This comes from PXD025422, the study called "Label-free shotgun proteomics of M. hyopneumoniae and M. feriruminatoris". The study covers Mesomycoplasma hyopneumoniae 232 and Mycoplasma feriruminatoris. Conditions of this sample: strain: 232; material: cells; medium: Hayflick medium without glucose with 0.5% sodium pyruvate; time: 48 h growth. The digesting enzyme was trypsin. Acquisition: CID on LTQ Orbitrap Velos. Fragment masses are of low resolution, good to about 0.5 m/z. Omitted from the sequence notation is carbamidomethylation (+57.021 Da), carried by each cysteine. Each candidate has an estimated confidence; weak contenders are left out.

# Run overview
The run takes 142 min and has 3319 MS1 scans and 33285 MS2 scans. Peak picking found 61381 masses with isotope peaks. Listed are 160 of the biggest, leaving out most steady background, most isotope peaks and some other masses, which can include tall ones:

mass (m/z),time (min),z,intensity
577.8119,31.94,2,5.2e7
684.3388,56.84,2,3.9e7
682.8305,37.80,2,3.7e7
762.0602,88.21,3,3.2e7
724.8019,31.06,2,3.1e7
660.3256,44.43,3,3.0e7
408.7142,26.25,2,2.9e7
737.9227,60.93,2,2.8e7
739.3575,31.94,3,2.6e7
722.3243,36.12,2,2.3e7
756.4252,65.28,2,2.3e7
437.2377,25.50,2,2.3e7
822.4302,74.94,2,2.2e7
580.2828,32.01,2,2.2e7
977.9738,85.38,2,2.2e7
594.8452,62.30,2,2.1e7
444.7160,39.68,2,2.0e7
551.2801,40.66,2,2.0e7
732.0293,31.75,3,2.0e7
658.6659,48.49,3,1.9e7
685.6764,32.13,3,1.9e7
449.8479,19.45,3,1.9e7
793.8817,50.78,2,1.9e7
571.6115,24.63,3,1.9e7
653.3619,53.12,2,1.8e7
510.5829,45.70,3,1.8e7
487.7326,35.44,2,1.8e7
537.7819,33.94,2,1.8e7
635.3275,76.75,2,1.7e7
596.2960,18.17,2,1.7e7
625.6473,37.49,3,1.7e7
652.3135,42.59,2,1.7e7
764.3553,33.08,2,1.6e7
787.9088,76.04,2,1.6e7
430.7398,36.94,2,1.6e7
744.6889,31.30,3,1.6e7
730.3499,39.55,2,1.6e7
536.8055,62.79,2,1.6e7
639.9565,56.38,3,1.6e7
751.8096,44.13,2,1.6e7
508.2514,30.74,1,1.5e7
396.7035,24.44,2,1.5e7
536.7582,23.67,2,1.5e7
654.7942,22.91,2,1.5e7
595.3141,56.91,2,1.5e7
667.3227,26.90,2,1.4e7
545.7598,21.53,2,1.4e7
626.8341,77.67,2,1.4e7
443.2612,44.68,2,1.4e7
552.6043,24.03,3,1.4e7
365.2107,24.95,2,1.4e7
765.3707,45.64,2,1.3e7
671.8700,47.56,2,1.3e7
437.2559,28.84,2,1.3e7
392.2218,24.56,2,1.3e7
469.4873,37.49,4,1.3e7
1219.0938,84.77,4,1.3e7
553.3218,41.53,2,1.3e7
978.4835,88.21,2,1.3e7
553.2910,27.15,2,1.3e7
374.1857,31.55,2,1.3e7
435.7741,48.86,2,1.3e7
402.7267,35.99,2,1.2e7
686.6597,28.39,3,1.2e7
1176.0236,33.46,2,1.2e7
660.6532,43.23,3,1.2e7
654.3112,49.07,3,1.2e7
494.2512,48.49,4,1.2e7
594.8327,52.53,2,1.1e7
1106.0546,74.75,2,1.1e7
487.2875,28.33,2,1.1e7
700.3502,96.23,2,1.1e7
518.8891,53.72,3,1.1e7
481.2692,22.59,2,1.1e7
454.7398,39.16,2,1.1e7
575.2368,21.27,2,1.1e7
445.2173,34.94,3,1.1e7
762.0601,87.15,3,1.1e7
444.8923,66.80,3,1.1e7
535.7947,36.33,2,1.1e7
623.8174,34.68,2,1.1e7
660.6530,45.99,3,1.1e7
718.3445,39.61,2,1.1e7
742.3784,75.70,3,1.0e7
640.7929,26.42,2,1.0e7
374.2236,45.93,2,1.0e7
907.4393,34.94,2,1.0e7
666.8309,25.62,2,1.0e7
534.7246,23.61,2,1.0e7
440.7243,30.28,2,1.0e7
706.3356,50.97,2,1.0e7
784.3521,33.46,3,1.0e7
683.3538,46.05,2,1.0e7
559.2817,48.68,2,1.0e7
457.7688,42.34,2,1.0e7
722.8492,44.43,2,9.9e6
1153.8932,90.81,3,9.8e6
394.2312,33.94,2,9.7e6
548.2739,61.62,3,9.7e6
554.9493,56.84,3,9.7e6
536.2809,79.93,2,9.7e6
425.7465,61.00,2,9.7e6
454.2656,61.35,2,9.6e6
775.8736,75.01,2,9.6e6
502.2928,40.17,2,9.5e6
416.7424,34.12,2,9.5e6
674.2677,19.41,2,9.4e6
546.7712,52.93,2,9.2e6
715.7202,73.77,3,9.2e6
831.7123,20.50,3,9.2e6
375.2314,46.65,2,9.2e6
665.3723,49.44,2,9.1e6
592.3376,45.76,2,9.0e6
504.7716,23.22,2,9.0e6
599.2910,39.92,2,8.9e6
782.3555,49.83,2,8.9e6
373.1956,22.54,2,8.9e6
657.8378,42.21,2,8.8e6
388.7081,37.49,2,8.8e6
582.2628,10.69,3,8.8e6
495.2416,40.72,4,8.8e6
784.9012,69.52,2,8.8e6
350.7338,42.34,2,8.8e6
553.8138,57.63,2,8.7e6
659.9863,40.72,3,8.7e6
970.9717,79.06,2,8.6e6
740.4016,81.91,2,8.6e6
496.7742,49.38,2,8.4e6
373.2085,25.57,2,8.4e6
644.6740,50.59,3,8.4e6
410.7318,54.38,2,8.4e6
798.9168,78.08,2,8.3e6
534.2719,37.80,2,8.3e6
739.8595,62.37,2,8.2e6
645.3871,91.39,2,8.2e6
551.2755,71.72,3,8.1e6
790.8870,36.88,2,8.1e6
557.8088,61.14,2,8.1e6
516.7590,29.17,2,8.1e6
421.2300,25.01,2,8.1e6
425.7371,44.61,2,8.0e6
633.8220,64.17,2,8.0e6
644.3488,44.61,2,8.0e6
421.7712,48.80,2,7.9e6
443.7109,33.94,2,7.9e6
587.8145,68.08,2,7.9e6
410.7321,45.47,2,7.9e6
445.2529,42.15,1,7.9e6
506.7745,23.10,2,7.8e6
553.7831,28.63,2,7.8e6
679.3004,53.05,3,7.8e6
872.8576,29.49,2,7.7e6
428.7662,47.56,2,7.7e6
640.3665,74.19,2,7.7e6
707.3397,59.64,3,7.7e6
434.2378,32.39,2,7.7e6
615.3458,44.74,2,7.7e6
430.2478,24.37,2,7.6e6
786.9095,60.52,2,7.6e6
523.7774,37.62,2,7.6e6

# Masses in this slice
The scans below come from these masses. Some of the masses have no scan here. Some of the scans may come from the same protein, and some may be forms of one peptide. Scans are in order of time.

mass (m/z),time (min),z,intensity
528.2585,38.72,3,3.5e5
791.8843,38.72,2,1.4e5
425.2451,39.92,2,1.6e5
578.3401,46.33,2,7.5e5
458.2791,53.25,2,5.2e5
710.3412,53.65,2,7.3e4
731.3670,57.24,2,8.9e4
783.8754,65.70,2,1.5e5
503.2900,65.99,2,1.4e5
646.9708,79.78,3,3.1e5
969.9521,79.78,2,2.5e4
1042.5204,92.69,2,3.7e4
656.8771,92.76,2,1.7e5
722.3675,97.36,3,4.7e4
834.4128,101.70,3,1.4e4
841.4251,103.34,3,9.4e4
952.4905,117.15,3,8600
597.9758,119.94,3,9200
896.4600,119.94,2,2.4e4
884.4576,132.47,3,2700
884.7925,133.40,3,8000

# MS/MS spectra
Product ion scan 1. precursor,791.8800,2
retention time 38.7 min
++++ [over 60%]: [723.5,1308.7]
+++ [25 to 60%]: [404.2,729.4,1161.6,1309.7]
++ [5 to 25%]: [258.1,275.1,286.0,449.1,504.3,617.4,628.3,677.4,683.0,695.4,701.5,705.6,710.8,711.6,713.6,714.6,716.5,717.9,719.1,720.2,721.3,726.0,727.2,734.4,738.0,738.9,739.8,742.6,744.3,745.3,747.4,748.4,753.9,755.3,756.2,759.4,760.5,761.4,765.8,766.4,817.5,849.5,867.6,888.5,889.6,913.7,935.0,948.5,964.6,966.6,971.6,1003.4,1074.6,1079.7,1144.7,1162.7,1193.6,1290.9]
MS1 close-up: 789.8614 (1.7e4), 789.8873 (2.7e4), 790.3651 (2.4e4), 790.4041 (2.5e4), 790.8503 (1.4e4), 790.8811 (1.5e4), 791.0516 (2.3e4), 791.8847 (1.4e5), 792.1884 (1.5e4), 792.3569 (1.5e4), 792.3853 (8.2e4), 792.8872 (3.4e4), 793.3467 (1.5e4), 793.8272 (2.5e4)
Peak labels:
  504.3 y4
  617.4 y5
  716.5 y6
  817.5 y7
  888.5 y8
  1003.4 y9
  1074.6 y10
  1161.6 y11
  1308.7 y12
  723.5 y13++
  275.1 b2
  695.4 b6
  766.4 b7
  867.6 b8
  966.6 b9
  1079.7 b10
  1193.6 b11
  1144.7 y11-NH3
  714.6 y13-H2O++
  404.2 b3-H2O
  677.4 b6-H2O
  748.4 b7-H2O
  849.5 b8-H2O
  948.5 b9-H2O
  258.1 y2-H2O or b2-NH3
  889.6 y8 isotope
  1162.7 y11 isotope
  1309.7 y12 isotope
Interpretation: HHFSADATVLNNEK, probability 90%

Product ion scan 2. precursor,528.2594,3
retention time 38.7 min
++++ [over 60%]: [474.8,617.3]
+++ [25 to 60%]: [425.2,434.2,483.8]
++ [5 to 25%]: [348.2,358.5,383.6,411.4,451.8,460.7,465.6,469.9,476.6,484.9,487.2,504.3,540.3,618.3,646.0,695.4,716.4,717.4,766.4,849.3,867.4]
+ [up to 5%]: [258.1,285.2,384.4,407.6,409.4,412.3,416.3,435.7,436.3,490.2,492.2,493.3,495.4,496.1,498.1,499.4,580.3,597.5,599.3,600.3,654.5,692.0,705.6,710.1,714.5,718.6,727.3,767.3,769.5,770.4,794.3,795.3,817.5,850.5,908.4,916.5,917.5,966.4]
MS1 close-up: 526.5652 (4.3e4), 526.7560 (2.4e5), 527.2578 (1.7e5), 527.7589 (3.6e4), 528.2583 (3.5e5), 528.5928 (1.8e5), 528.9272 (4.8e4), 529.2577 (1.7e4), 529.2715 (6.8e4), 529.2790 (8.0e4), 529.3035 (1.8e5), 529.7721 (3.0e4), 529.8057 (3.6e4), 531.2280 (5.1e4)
Same neutral mass as scan 1, at another charge and at about the same time. Shared peaks include scan 1's b6, b7, b8, b9, y4, y5, y6 and y7.
Peak labels:
  504.3 y4
  617.3 y5
  716.4 y6
  817.5 y7
  409.4 y7++
  580.3 b5
  695.4 b6
  348.2 b6++
  766.4 b7
  383.6 b7++
  867.4 b8
  434.2 b8++
  966.4 b9
  483.8 b9++
  540.3 b10++
  597.5 b11++
  487.2 y4-NH3
  599.3 y5-H2O
  600.3 y5-NH3
  849.3 b8-H2O
  425.2 b8-H2O++
  474.8 b9-H2O++
  618.3 y5 isotope
  717.4 y6 isotope
  767.3 b7 isotope
  850.5 b8-H2O isotope
Interpretation: HHFSADATVLNNEK, probability 99%

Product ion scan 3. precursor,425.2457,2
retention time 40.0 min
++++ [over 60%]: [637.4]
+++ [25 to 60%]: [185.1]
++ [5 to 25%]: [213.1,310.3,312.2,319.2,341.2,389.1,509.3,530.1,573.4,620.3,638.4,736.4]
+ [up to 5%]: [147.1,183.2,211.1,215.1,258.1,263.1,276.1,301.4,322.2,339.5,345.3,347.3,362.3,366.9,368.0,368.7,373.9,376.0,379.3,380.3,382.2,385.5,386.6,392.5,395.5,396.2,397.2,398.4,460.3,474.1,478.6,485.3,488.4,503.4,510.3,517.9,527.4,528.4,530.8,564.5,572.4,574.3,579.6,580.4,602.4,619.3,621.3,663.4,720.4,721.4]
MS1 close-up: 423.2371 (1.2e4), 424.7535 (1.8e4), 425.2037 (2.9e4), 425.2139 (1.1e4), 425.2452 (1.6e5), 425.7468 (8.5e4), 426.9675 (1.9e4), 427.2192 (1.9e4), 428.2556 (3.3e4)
Peak labels:
  362.3 y3
  509.3 y4
  637.4 y5
  319.2 y5++
  736.4 y6
  213.1 b2
  341.2 b3
  619.3 y5-H2O
  620.3 y5-NH3
  185.1 a2
  460.3 a4
  510.3 y4 isotope
  621.3 y5-NH3 isotope
  638.4 y5 isotope
Interpretation: LVQFNTK, probability 98%

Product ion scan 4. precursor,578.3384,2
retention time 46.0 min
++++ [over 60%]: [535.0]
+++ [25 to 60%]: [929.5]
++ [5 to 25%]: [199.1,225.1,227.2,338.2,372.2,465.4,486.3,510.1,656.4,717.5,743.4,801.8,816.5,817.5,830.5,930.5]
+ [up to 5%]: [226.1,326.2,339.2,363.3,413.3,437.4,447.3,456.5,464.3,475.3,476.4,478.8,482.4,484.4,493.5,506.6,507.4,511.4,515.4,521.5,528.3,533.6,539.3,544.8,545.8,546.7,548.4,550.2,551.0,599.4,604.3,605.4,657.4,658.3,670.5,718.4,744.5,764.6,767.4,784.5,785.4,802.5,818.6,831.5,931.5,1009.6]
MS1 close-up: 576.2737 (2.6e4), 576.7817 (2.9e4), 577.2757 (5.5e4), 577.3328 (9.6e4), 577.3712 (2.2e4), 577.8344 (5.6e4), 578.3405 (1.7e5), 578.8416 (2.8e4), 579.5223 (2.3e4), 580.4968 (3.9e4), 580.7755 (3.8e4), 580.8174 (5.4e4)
Peak labels:
  372.2 y3
  486.3 y4
  599.4 y5
  656.4 y6
  743.4 y7
  830.5 y8
  929.5 y9
  465.4 y9++
  227.2 b2
  326.2 b3
  670.5 b7
  784.5 b8
  1009.6 b10
  482.4 b5-H2O
  539.3 b6-H2O
  199.1 a2
  657.4 y6 isotope
  744.5 y7 isotope
  785.4 b8 isotope
  831.5 y8 isotope
  930.5 y9 isotope
Interpretation: IIVSSGLNPQK, probability 99%

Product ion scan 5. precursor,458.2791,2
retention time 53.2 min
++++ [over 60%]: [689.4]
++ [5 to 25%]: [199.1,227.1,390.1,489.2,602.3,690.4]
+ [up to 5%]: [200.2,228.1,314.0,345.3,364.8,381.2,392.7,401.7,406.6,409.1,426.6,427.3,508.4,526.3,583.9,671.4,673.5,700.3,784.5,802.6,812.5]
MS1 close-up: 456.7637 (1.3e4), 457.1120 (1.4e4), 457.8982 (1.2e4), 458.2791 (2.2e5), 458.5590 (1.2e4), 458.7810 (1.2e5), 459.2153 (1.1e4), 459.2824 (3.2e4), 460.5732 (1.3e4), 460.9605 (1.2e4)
Peak labels:
  390.1 y3
  489.2 y4
  602.3 y5
  689.4 y6
  802.6 y7
  227.1 b2
  314.0 b3
  526.3 b5
  671.4 y6-H2O
  409.1 b4-H2O
  199.1 a2
  690.4 y6 isotope
Interpretation: LISLVNEK, probability 99%

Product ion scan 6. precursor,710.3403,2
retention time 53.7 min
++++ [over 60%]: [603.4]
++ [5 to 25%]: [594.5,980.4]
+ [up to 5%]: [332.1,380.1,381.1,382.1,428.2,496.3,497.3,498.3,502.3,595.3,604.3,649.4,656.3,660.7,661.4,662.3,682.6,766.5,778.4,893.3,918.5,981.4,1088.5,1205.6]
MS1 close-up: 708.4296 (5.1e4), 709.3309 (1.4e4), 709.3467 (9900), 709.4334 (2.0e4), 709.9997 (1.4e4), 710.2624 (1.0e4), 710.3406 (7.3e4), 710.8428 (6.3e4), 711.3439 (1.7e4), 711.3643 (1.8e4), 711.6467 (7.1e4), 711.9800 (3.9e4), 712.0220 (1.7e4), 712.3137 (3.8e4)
Peak labels:
  332.1 y3
  502.3 y5
  649.4 y6
  778.4 y7
  980.4 y9
  603.4 y11++
  660.7 y12++
  1088.5 b10
  594.5 y11-H2O++
  981.4 y9 isotope
Interpretation: VDPQSDEFGINAK, probability 99%

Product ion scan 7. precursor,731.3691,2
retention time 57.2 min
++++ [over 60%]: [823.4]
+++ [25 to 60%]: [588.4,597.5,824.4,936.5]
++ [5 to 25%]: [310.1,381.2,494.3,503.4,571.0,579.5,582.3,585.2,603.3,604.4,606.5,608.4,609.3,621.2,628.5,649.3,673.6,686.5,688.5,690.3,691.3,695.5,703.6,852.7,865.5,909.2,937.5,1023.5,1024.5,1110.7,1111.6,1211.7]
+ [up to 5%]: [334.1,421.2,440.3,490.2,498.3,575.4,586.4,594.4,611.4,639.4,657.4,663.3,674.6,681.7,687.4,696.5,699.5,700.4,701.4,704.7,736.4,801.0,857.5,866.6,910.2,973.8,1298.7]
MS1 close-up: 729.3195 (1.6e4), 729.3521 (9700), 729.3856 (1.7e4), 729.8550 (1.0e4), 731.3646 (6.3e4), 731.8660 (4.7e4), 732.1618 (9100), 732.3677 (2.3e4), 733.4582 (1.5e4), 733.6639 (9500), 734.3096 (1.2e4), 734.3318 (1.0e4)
Peak labels:
  310.1 y2
  381.2 y3
  494.3 y4
  608.4 y5
  736.4 y6
  823.4 y7
  936.5 y8
  1023.5 y9
  1110.7 y10
  1211.7 y11
  606.5 y11++
  639.4 b6
  597.5 y11-H2O++
  334.1 b3-H2O
  421.2 b4-H2O
  621.2 b6-H2O
  498.3 a5
  609.3 y5 isotope
  824.4 y7 isotope
  937.5 y8 isotope
  1024.5 y9 isotope
  1111.6 y10 isotope
Interpretation: YSTSSISQNLAYK, probability 90%

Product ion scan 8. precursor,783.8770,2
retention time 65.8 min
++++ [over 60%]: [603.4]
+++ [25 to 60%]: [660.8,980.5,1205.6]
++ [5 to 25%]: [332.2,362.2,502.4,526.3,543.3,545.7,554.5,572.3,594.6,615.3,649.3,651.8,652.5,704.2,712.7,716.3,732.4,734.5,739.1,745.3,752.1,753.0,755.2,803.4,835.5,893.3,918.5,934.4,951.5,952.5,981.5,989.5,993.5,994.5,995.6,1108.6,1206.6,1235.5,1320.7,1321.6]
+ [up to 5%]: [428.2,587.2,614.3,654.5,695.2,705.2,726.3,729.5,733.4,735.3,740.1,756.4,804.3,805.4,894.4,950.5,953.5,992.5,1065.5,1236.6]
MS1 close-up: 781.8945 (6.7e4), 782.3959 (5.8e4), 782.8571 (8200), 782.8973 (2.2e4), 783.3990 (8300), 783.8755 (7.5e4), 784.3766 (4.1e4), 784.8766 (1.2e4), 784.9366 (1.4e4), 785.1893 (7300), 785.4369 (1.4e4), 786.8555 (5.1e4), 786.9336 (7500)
Against scan 6, the neutral mass is about 147.07 Da heavier. The peaks in common include that scan's y3, y5, y6, y9, y11++ and y12++. Moved by the same mass: that scan's b10 to 1235.5 (b11 here).
Peak labels:
  332.2 y3
  502.4 y5
  649.3 y6
  893.3 y8
  980.5 y9
  1108.6 y10
  1205.6 y11
  603.4 y11++
  1320.7 y12
  660.8 y12++
  362.2 b3
  587.2 b5
  918.5 b8
  1065.5 b9
  1235.5 b11
  428.2 y4-NH3
  594.6 y11-H2O++
  894.4 y8 isotope
  981.5 y9 isotope
  1206.6 y11 isotope
  1236.6 b11 isotope
Interpretation: FVDPQSDEFGINAK, probability 99%

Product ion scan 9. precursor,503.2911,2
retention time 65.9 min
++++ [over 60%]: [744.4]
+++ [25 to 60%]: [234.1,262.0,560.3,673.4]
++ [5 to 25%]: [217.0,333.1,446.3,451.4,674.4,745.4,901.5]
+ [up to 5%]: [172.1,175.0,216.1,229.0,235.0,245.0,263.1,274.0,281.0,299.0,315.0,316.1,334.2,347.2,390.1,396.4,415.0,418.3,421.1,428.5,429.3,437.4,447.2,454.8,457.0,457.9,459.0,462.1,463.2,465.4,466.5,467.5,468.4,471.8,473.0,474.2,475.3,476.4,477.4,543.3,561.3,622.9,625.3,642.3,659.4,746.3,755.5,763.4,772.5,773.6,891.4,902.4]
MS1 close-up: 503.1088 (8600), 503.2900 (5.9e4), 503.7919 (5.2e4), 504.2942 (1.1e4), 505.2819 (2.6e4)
Peak labels:
  347.2 y3
  560.3 y5
  673.4 y6
  744.4 y7
  262.0 b2
  333.1 b3
  772.5 b7
  217.0 y2-NH3
  245.0 b2-NH3
  315.0 b3-H2O
  755.5 b7-NH3
  234.1 y2 or a2
  446.3 y4 or b4
  561.3 y5 isotope
  674.4 y6 isotope
  745.4 y7 isotope
  773.6 b7 isotope
Interpretation: NFAINVISK, probability 99%

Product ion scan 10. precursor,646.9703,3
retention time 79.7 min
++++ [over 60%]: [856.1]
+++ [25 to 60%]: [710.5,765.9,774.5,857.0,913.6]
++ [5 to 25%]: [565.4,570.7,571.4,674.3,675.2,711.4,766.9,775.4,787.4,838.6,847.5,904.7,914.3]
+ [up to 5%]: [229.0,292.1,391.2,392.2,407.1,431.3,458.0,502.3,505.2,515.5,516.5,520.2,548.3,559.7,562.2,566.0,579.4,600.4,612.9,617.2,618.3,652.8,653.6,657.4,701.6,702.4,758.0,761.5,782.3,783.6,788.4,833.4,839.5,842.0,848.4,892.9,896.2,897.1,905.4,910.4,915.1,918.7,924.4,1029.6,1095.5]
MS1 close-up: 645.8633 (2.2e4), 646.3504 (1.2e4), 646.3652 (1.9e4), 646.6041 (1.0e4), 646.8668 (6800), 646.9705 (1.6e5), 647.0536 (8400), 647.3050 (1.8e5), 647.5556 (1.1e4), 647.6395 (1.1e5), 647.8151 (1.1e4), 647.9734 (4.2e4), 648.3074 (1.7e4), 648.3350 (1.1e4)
Peak labels:
  431.3 y3
  674.3 y5
  787.4 y6
  1029.6 y8
  515.5 y8++
  579.4 y9++
  652.8 y10++
  710.5 y11++
  774.5 y12++
  856.1 y13++
  913.6 y14++
  229.0 b2
  392.2 b3
  520.2 b4
  910.4 b7
  617.2 b5-H2O
  675.2 y5 isotope
  788.4 y6 isotope
Interpretation: LDYQDFQNQINEFHK, probability 99%

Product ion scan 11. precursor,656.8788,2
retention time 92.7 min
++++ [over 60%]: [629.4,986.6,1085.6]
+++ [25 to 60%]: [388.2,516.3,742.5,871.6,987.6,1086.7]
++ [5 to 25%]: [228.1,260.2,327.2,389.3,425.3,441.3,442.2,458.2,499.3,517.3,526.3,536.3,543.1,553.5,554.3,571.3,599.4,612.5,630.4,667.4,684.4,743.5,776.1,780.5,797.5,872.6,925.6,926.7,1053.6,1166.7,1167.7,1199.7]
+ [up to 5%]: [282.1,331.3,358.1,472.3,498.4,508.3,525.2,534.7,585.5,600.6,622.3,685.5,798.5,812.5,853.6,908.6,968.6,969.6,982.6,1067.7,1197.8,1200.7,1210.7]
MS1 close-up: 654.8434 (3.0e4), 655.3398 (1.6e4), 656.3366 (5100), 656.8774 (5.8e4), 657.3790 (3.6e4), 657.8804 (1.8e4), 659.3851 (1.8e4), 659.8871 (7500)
Peak labels:
  260.2 y2
  331.3 y3
  388.2 y4
  516.3 y5
  629.4 y6
  742.5 y7
  871.6 y8
  986.6 y9
  1085.6 y10
  1199.7 y11
  228.1 b2
  327.2 b3
  442.2 b4
  571.3 b5
  684.4 b6
  797.5 b7
  925.6 b8
  982.6 b9
  1053.6 b10
  1166.7 b11
  498.4 y5-H2O
  499.3 y5-NH3
  612.5 y6-NH3
  853.6 y8-H2O
  968.6 y9-H2O
  1067.7 y10-H2O
  425.3 b4-NH3
  554.3 b5-NH3
  667.4 b6-NH3
  780.5 b7-NH3
  908.6 b8-NH3
  389.3 y4 isotope
  517.3 y5 isotope
  630.4 y6 isotope
  685.5 b6 isotope
  743.5 y7 isotope
  798.5 b7 isotope
  872.6 y8 isotope
  926.7 b8 isotope
  987.6 y9 isotope
  1086.7 y10 isotope
  1167.7 b11 isotope
  1200.7 y11 isotope
Interpretation: INVDEIIQGAIK, probability 99%

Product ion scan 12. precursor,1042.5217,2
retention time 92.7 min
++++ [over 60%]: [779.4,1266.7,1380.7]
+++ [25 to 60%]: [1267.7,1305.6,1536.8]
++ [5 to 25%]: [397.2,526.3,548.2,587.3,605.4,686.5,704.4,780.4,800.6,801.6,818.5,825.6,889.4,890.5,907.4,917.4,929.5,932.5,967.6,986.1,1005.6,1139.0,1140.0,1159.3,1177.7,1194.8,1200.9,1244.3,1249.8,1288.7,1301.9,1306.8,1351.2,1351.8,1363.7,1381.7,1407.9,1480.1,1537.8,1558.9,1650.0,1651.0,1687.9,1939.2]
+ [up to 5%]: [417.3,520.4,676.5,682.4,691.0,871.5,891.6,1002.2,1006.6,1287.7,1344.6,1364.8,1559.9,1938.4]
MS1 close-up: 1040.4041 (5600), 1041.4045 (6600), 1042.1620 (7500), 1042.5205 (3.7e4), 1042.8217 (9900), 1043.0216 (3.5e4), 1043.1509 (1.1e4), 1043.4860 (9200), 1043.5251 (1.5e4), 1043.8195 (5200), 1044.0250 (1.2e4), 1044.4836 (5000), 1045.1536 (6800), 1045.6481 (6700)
Peak labels:
  397.2 y3
  526.3 y4
  682.4 y6
  779.4 y7
  907.4 y8
  1266.7 y11
  1380.7 y12
  691.0 y12++
  1536.8 y14
  1650.0 y15
  825.6 y15++
  548.2 b5
  605.4 b6
  704.4 b7
  818.5 b8
  1177.7 b11
  1305.6 b12
  1558.9 b15
  1687.9 b16
  889.4 y8-H2O
  890.5 y8-NH3
  1005.6 y9-NH3
  1249.8 y11-NH3
  1363.7 y12-NH3
  417.3 b4-H2O
  587.3 b6-H2O
  686.5 b7-H2O
  800.6 b8-H2O
  801.6 b8-NH3
  1287.7 b12-H2O
  1288.7 b12-NH3
  520.4 a5
  676.5 a7
  780.4 y7 isotope
  891.6 y8-NH3 isotope
  1006.6 y9-NH3 isotope
  1267.7 y11 isotope
  1306.8 b12 isotope
  1364.8 y12-NH3 isotope
  1381.7 y12 isotope
  1537.8 y14 isotope
  1559.9 b15 isotope
  1651.0 y15 isotope
Interpretation: SAYLLGVNPFDQPGVESYK, probability 99%

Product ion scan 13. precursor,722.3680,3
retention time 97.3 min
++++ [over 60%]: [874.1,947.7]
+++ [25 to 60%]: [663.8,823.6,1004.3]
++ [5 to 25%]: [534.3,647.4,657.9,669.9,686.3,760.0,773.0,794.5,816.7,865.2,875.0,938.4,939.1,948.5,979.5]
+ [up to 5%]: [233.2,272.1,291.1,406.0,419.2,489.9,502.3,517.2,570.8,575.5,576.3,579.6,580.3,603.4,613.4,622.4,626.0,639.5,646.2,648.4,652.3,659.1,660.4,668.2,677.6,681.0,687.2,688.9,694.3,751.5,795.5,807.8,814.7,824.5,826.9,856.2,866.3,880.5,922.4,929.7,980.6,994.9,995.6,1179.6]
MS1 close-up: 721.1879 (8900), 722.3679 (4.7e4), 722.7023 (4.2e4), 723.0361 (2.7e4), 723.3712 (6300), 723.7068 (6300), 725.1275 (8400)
Peak labels:
  291.1 y3
  534.3 y5
  647.4 y6
  794.5 y7
  922.4 y8
  979.5 y9
  1179.6 y11
  659.1 y12++
  773.0 y14++
  823.6 y15++
  874.1 y16++
  947.7 y17++
  1004.3 y18++
  669.9 y18+++
  272.1 b3
  419.2 b4
  686.3 b13++
  760.0 b14++
  816.7 b15++
  880.5 b16++
  663.8 y18-H2O+++
  603.4 b6-H2O
  938.4 b17++ or y17-H2O++
  648.4 y6 isotope
  795.5 y7 isotope
  980.6 y9 isotope
Interpretation: SAIFTTDLHSLGQFIQDGSK, probability 99%

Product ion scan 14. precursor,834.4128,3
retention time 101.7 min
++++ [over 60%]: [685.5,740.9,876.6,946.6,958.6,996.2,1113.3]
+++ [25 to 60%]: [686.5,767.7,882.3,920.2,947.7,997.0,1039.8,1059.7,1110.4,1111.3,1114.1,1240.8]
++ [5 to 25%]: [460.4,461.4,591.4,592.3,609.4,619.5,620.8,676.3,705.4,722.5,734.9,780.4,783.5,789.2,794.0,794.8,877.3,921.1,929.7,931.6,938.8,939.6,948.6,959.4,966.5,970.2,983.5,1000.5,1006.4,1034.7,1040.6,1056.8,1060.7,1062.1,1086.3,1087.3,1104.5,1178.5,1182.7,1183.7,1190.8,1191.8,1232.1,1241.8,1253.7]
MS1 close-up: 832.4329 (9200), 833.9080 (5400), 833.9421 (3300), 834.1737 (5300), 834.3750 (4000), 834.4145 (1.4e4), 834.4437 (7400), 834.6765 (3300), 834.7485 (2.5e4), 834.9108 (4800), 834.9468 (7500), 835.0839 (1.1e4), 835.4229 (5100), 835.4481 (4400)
Peak labels: no ion series assigned
Interpretation: unknown

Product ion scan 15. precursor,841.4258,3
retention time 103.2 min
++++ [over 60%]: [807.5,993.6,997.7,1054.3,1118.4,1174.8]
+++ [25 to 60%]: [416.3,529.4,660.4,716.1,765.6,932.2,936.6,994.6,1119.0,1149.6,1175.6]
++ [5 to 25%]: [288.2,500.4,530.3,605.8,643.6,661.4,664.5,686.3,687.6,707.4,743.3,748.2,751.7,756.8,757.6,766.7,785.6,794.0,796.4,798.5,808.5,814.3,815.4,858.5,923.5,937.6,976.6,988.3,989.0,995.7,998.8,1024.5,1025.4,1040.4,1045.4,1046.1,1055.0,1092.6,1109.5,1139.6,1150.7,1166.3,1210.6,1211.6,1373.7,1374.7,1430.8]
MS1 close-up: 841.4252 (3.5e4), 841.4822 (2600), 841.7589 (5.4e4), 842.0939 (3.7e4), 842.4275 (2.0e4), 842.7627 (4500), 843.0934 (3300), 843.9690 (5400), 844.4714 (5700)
Peak labels:
  288.2 y2
  416.3 y3
  529.4 y4
  660.4 y5
  807.5 y6
  936.6 y7
  993.6 y8
  1092.6 y9
  1149.6 y10
  500.4 b4
  743.3 b6
  814.3 b7
  1024.5 b9
  1139.6 b10
  1210.6 b11
  605.8 b11++
  1373.7 b12
  687.6 b12++
  1430.8 b13
  716.1 b13++
  765.6 b14++
  794.0 b15++
  858.5 b16++
  932.2 b17++
  997.7 b18++
  1054.3 b19++
  1118.4 b20++
  1174.8 b21++
  976.6 y8-NH3
  796.4 b7-H2O
  1109.5 b20-NH3++ or b20-H2O++
  530.3 y4 isotope
  661.4 y5 isotope
  808.5 y6 isotope
  815.4 b7 isotope
  937.6 y7 isotope
  994.6 y8 isotope
  1150.7 y10 isotope
  1211.6 b11 isotope
  1374.7 b12 isotope
Interpretation: KLEEENAPIDAYGVGEFMLQLR, probability 99%

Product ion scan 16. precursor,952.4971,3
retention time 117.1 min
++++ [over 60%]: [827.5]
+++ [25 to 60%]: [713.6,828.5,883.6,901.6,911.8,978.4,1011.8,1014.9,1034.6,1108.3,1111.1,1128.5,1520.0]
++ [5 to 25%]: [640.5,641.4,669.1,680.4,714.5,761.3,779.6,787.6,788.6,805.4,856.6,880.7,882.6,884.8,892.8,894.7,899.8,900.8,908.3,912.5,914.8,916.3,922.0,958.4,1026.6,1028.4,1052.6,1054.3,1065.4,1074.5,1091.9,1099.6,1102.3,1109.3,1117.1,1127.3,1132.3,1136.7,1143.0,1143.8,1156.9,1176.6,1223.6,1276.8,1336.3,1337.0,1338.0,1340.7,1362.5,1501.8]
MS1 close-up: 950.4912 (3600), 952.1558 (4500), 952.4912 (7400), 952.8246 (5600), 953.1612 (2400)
Peak labels:
  713.6 y6
  827.5 y7
  1011.8 y9
  1337.0 y12
  669.1 y12++
  856.6 y15++
  978.4 y17++
  1034.6 y18++
  1108.3 y19++
  640.5 b6
  787.6 b7
  900.8 b8
  1143.8 b10
  958.4 b17++
  1014.9 b18++
  882.6 b8-H2O
  883.6 b8-NH3
  1111.1 y10 or b20-H2O++
  714.5 y6 isotope
  828.5 y7 isotope
  884.8 b8-NH3 isotope
  1338.0 y12 isotope
Interpretation: NSPDIIFLGWNNFPEVAINPQEIAR via the M+1 peak, probability 65% / N[Deamidated]SPDIIFLGWNNFPEVAINPQEIAR, probability 10% / NSPDIIFLGWNN[Deamidated]FPEVAINPQEIAR, probability 5% / NSPDIIFLGWN[Deamidated]NFPEVAINPQEIAR, probability 5%

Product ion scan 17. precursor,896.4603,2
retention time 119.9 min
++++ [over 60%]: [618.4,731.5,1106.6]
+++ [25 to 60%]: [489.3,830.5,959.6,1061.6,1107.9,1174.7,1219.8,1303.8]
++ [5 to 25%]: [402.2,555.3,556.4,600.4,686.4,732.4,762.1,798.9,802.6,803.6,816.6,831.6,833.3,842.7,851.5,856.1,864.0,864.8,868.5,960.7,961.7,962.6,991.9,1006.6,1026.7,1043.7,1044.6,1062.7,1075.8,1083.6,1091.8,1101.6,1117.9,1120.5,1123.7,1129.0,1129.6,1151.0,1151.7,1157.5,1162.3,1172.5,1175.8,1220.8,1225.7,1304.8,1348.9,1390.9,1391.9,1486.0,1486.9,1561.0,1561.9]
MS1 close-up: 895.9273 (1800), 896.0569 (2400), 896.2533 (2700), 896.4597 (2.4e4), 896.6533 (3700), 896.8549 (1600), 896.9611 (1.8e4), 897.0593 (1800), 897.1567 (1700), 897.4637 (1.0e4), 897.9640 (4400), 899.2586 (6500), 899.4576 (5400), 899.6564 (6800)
Peak labels:
  402.2 y4
  489.3 y5
  618.4 y6
  731.5 y7
  830.5 y8
  959.6 y9
  1106.6 y10
  1219.8 y11
  1348.9 y12
  686.4 b6
  962.6 b8
  1061.6 b9
  1174.7 b10
  1303.8 b11
  1390.9 b12
  1561.0 b14
  600.4 y6-H2O
  555.3 b5-H2O
  816.6 b7-NH3
  1044.6 b9-NH3
  732.4 y7 isotope
  831.6 y8 isotope
  960.7 y9 isotope
  1062.7 b9 isotope
  1175.8 b10 isotope
  1220.8 y11 isotope
  1304.8 b11 isotope
  1391.9 b12 isotope
  1561.9 b14 isotope
Interpretation: SNELEIFEVIESIGGR, probability 99%

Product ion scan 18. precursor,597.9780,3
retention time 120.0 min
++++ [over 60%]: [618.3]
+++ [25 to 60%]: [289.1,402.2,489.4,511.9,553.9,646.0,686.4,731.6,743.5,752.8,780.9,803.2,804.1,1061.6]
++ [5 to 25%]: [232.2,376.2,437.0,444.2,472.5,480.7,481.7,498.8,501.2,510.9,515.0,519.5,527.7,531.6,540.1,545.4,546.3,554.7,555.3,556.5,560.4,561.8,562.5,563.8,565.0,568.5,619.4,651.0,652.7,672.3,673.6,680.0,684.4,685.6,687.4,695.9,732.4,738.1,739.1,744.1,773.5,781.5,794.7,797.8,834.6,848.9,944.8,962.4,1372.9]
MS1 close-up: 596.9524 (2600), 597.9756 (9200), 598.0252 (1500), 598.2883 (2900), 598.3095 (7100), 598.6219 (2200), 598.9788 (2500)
The same neutral mass as scan 17, at another charge and at about the same time. Shared peaks include scan 17's b6, b8, b9, y4, y5 and y6.
Peak labels:
  232.2 y2
  289.1 y3
  402.2 y4
  489.4 y5
  618.3 y6
  553.9 y10++
  444.2 b4
  686.4 b6
  962.4 b8
  481.7 b8++
  1061.6 b9
  695.9 b12++
  752.8 b13++
  780.9 b14++
  555.3 b5-H2O
  743.5 b13-H2O++
  731.6 y13++ or y7
  619.4 y6 isotope
  687.4 b6 isotope
Interpretation: SNELEIFEVIESIGGR, probability 99%

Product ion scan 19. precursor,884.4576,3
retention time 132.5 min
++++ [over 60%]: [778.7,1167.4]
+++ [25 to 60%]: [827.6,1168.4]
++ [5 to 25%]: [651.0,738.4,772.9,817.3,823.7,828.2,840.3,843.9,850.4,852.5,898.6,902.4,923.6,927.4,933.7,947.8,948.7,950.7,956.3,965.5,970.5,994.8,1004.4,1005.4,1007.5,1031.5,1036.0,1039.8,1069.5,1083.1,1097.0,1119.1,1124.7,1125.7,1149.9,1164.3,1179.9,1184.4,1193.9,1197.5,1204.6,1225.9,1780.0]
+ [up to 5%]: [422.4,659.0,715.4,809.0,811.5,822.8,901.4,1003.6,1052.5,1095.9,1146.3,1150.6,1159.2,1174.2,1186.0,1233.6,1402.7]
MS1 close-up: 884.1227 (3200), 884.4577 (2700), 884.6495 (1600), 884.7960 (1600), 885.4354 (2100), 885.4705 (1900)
Peak labels:
  715.4 y13++
  772.9 y14++
  823.7 y15++
  947.8 y17++
  1004.4 y18++
  1039.8 y19++
  1083.1 y20++
  1167.4 y22++
  778.7 y22+++
  827.6 y23+++ or b16-H2O++
Interpretation: GLFPASAIFTTDLHSLGQFIQDGSK via the M+1 peak, probability 75% / anything else, probability 25%

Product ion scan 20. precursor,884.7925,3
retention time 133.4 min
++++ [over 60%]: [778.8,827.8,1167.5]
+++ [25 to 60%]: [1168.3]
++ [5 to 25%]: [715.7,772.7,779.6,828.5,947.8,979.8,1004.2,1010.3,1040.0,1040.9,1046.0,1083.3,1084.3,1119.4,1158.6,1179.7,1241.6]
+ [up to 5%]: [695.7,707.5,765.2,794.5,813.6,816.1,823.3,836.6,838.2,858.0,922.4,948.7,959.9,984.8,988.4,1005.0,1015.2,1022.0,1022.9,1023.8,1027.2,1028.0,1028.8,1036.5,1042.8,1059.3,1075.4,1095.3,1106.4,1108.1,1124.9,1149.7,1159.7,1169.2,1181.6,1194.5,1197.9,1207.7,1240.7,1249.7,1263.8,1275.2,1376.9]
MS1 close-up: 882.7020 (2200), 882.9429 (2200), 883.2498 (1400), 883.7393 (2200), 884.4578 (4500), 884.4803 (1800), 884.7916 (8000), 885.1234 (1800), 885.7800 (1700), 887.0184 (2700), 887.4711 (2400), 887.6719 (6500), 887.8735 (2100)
Peak labels:
  794.5 y7
  922.4 y8
  1179.7 y11
  947.8 y17++
  1167.5 y22++
  778.8 y22+++
  772.7 y22-H2O+++ or y14++
  827.8 y23+++ or b16-H2O++
Interpretation: GLFPASAIFTTDLHSLGQFIQDGSK via the M+2 peak, probability 99%

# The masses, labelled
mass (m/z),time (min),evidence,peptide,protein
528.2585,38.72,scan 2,HHFSADATVLNNEK,mhp408
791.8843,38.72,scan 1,HHFSADATVLNNEK,mhp408
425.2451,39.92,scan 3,LVQFNTK,pgi
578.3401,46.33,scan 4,IIVSSGLNPQK,mhp408
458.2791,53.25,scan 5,LISLVNEK,mhp408
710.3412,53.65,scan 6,VDPQSDEFGINAK,mhp408
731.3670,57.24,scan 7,YSTSSISQNLAYK,pgi
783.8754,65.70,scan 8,FVDPQSDEFGINAK,mhp408
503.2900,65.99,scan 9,NFAINVISK,pgi
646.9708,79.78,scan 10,LDYQDFQNQINEFHK,pgi
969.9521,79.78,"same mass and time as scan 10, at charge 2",LDYQDFQNQINEFHK,pgi
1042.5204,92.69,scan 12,SAYLLGVNPFDQPGVESYK,pgi
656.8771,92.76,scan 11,INVDEIIQGAIK,pgi
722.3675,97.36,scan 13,SAIFTTDLHSLGQFIQDGSK,pgi
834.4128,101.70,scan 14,unlabelled,-
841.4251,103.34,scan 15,KLEEENAPIDAYGVGEFMLQLR,mhp408
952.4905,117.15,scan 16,NSPDIIFLGWNNFPEVAINPQEIAR via the M+1 peak (uncertain),pgi
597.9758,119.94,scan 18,SNELEIFEVIESIGGR,pgi
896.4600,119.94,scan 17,SNELEIFEVIESIGGR,pgi
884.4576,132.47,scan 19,GLFPASAIFTTDLHSLGQFIQDGSK via the M+1 peak (uncertain),"pgi, if the peptide is right"
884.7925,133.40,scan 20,GLFPASAIFTTDLHSLGQFIQDGSK via the M+2 peak,pgi

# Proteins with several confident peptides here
- Scans 1, 2, 4, 5, 6, 8 and 15: 6 peptides of nicotinate phosphoribosyltransferase (mhp408, Q600P7, Mesomycoplasma hyopneumoniae). These scans cover residues 236-249, 268-278, 281-316 and 330-337 of its 337 residues.
- Scans 3, 7, 9, 10, 11, 12, 13, 16, 17, 18 and 20: 10 peptides of Glucose-6-phosphate isomerase (pgi, Q600A8, Mesomycoplasma hyopneumoniae). These scans cover residues 13-27, 33-57, 127-135, 183-198, 215-226, 231-243, 290-314, 335-341 and 400-418 of its 429 residues. Scan 19 may belong here too.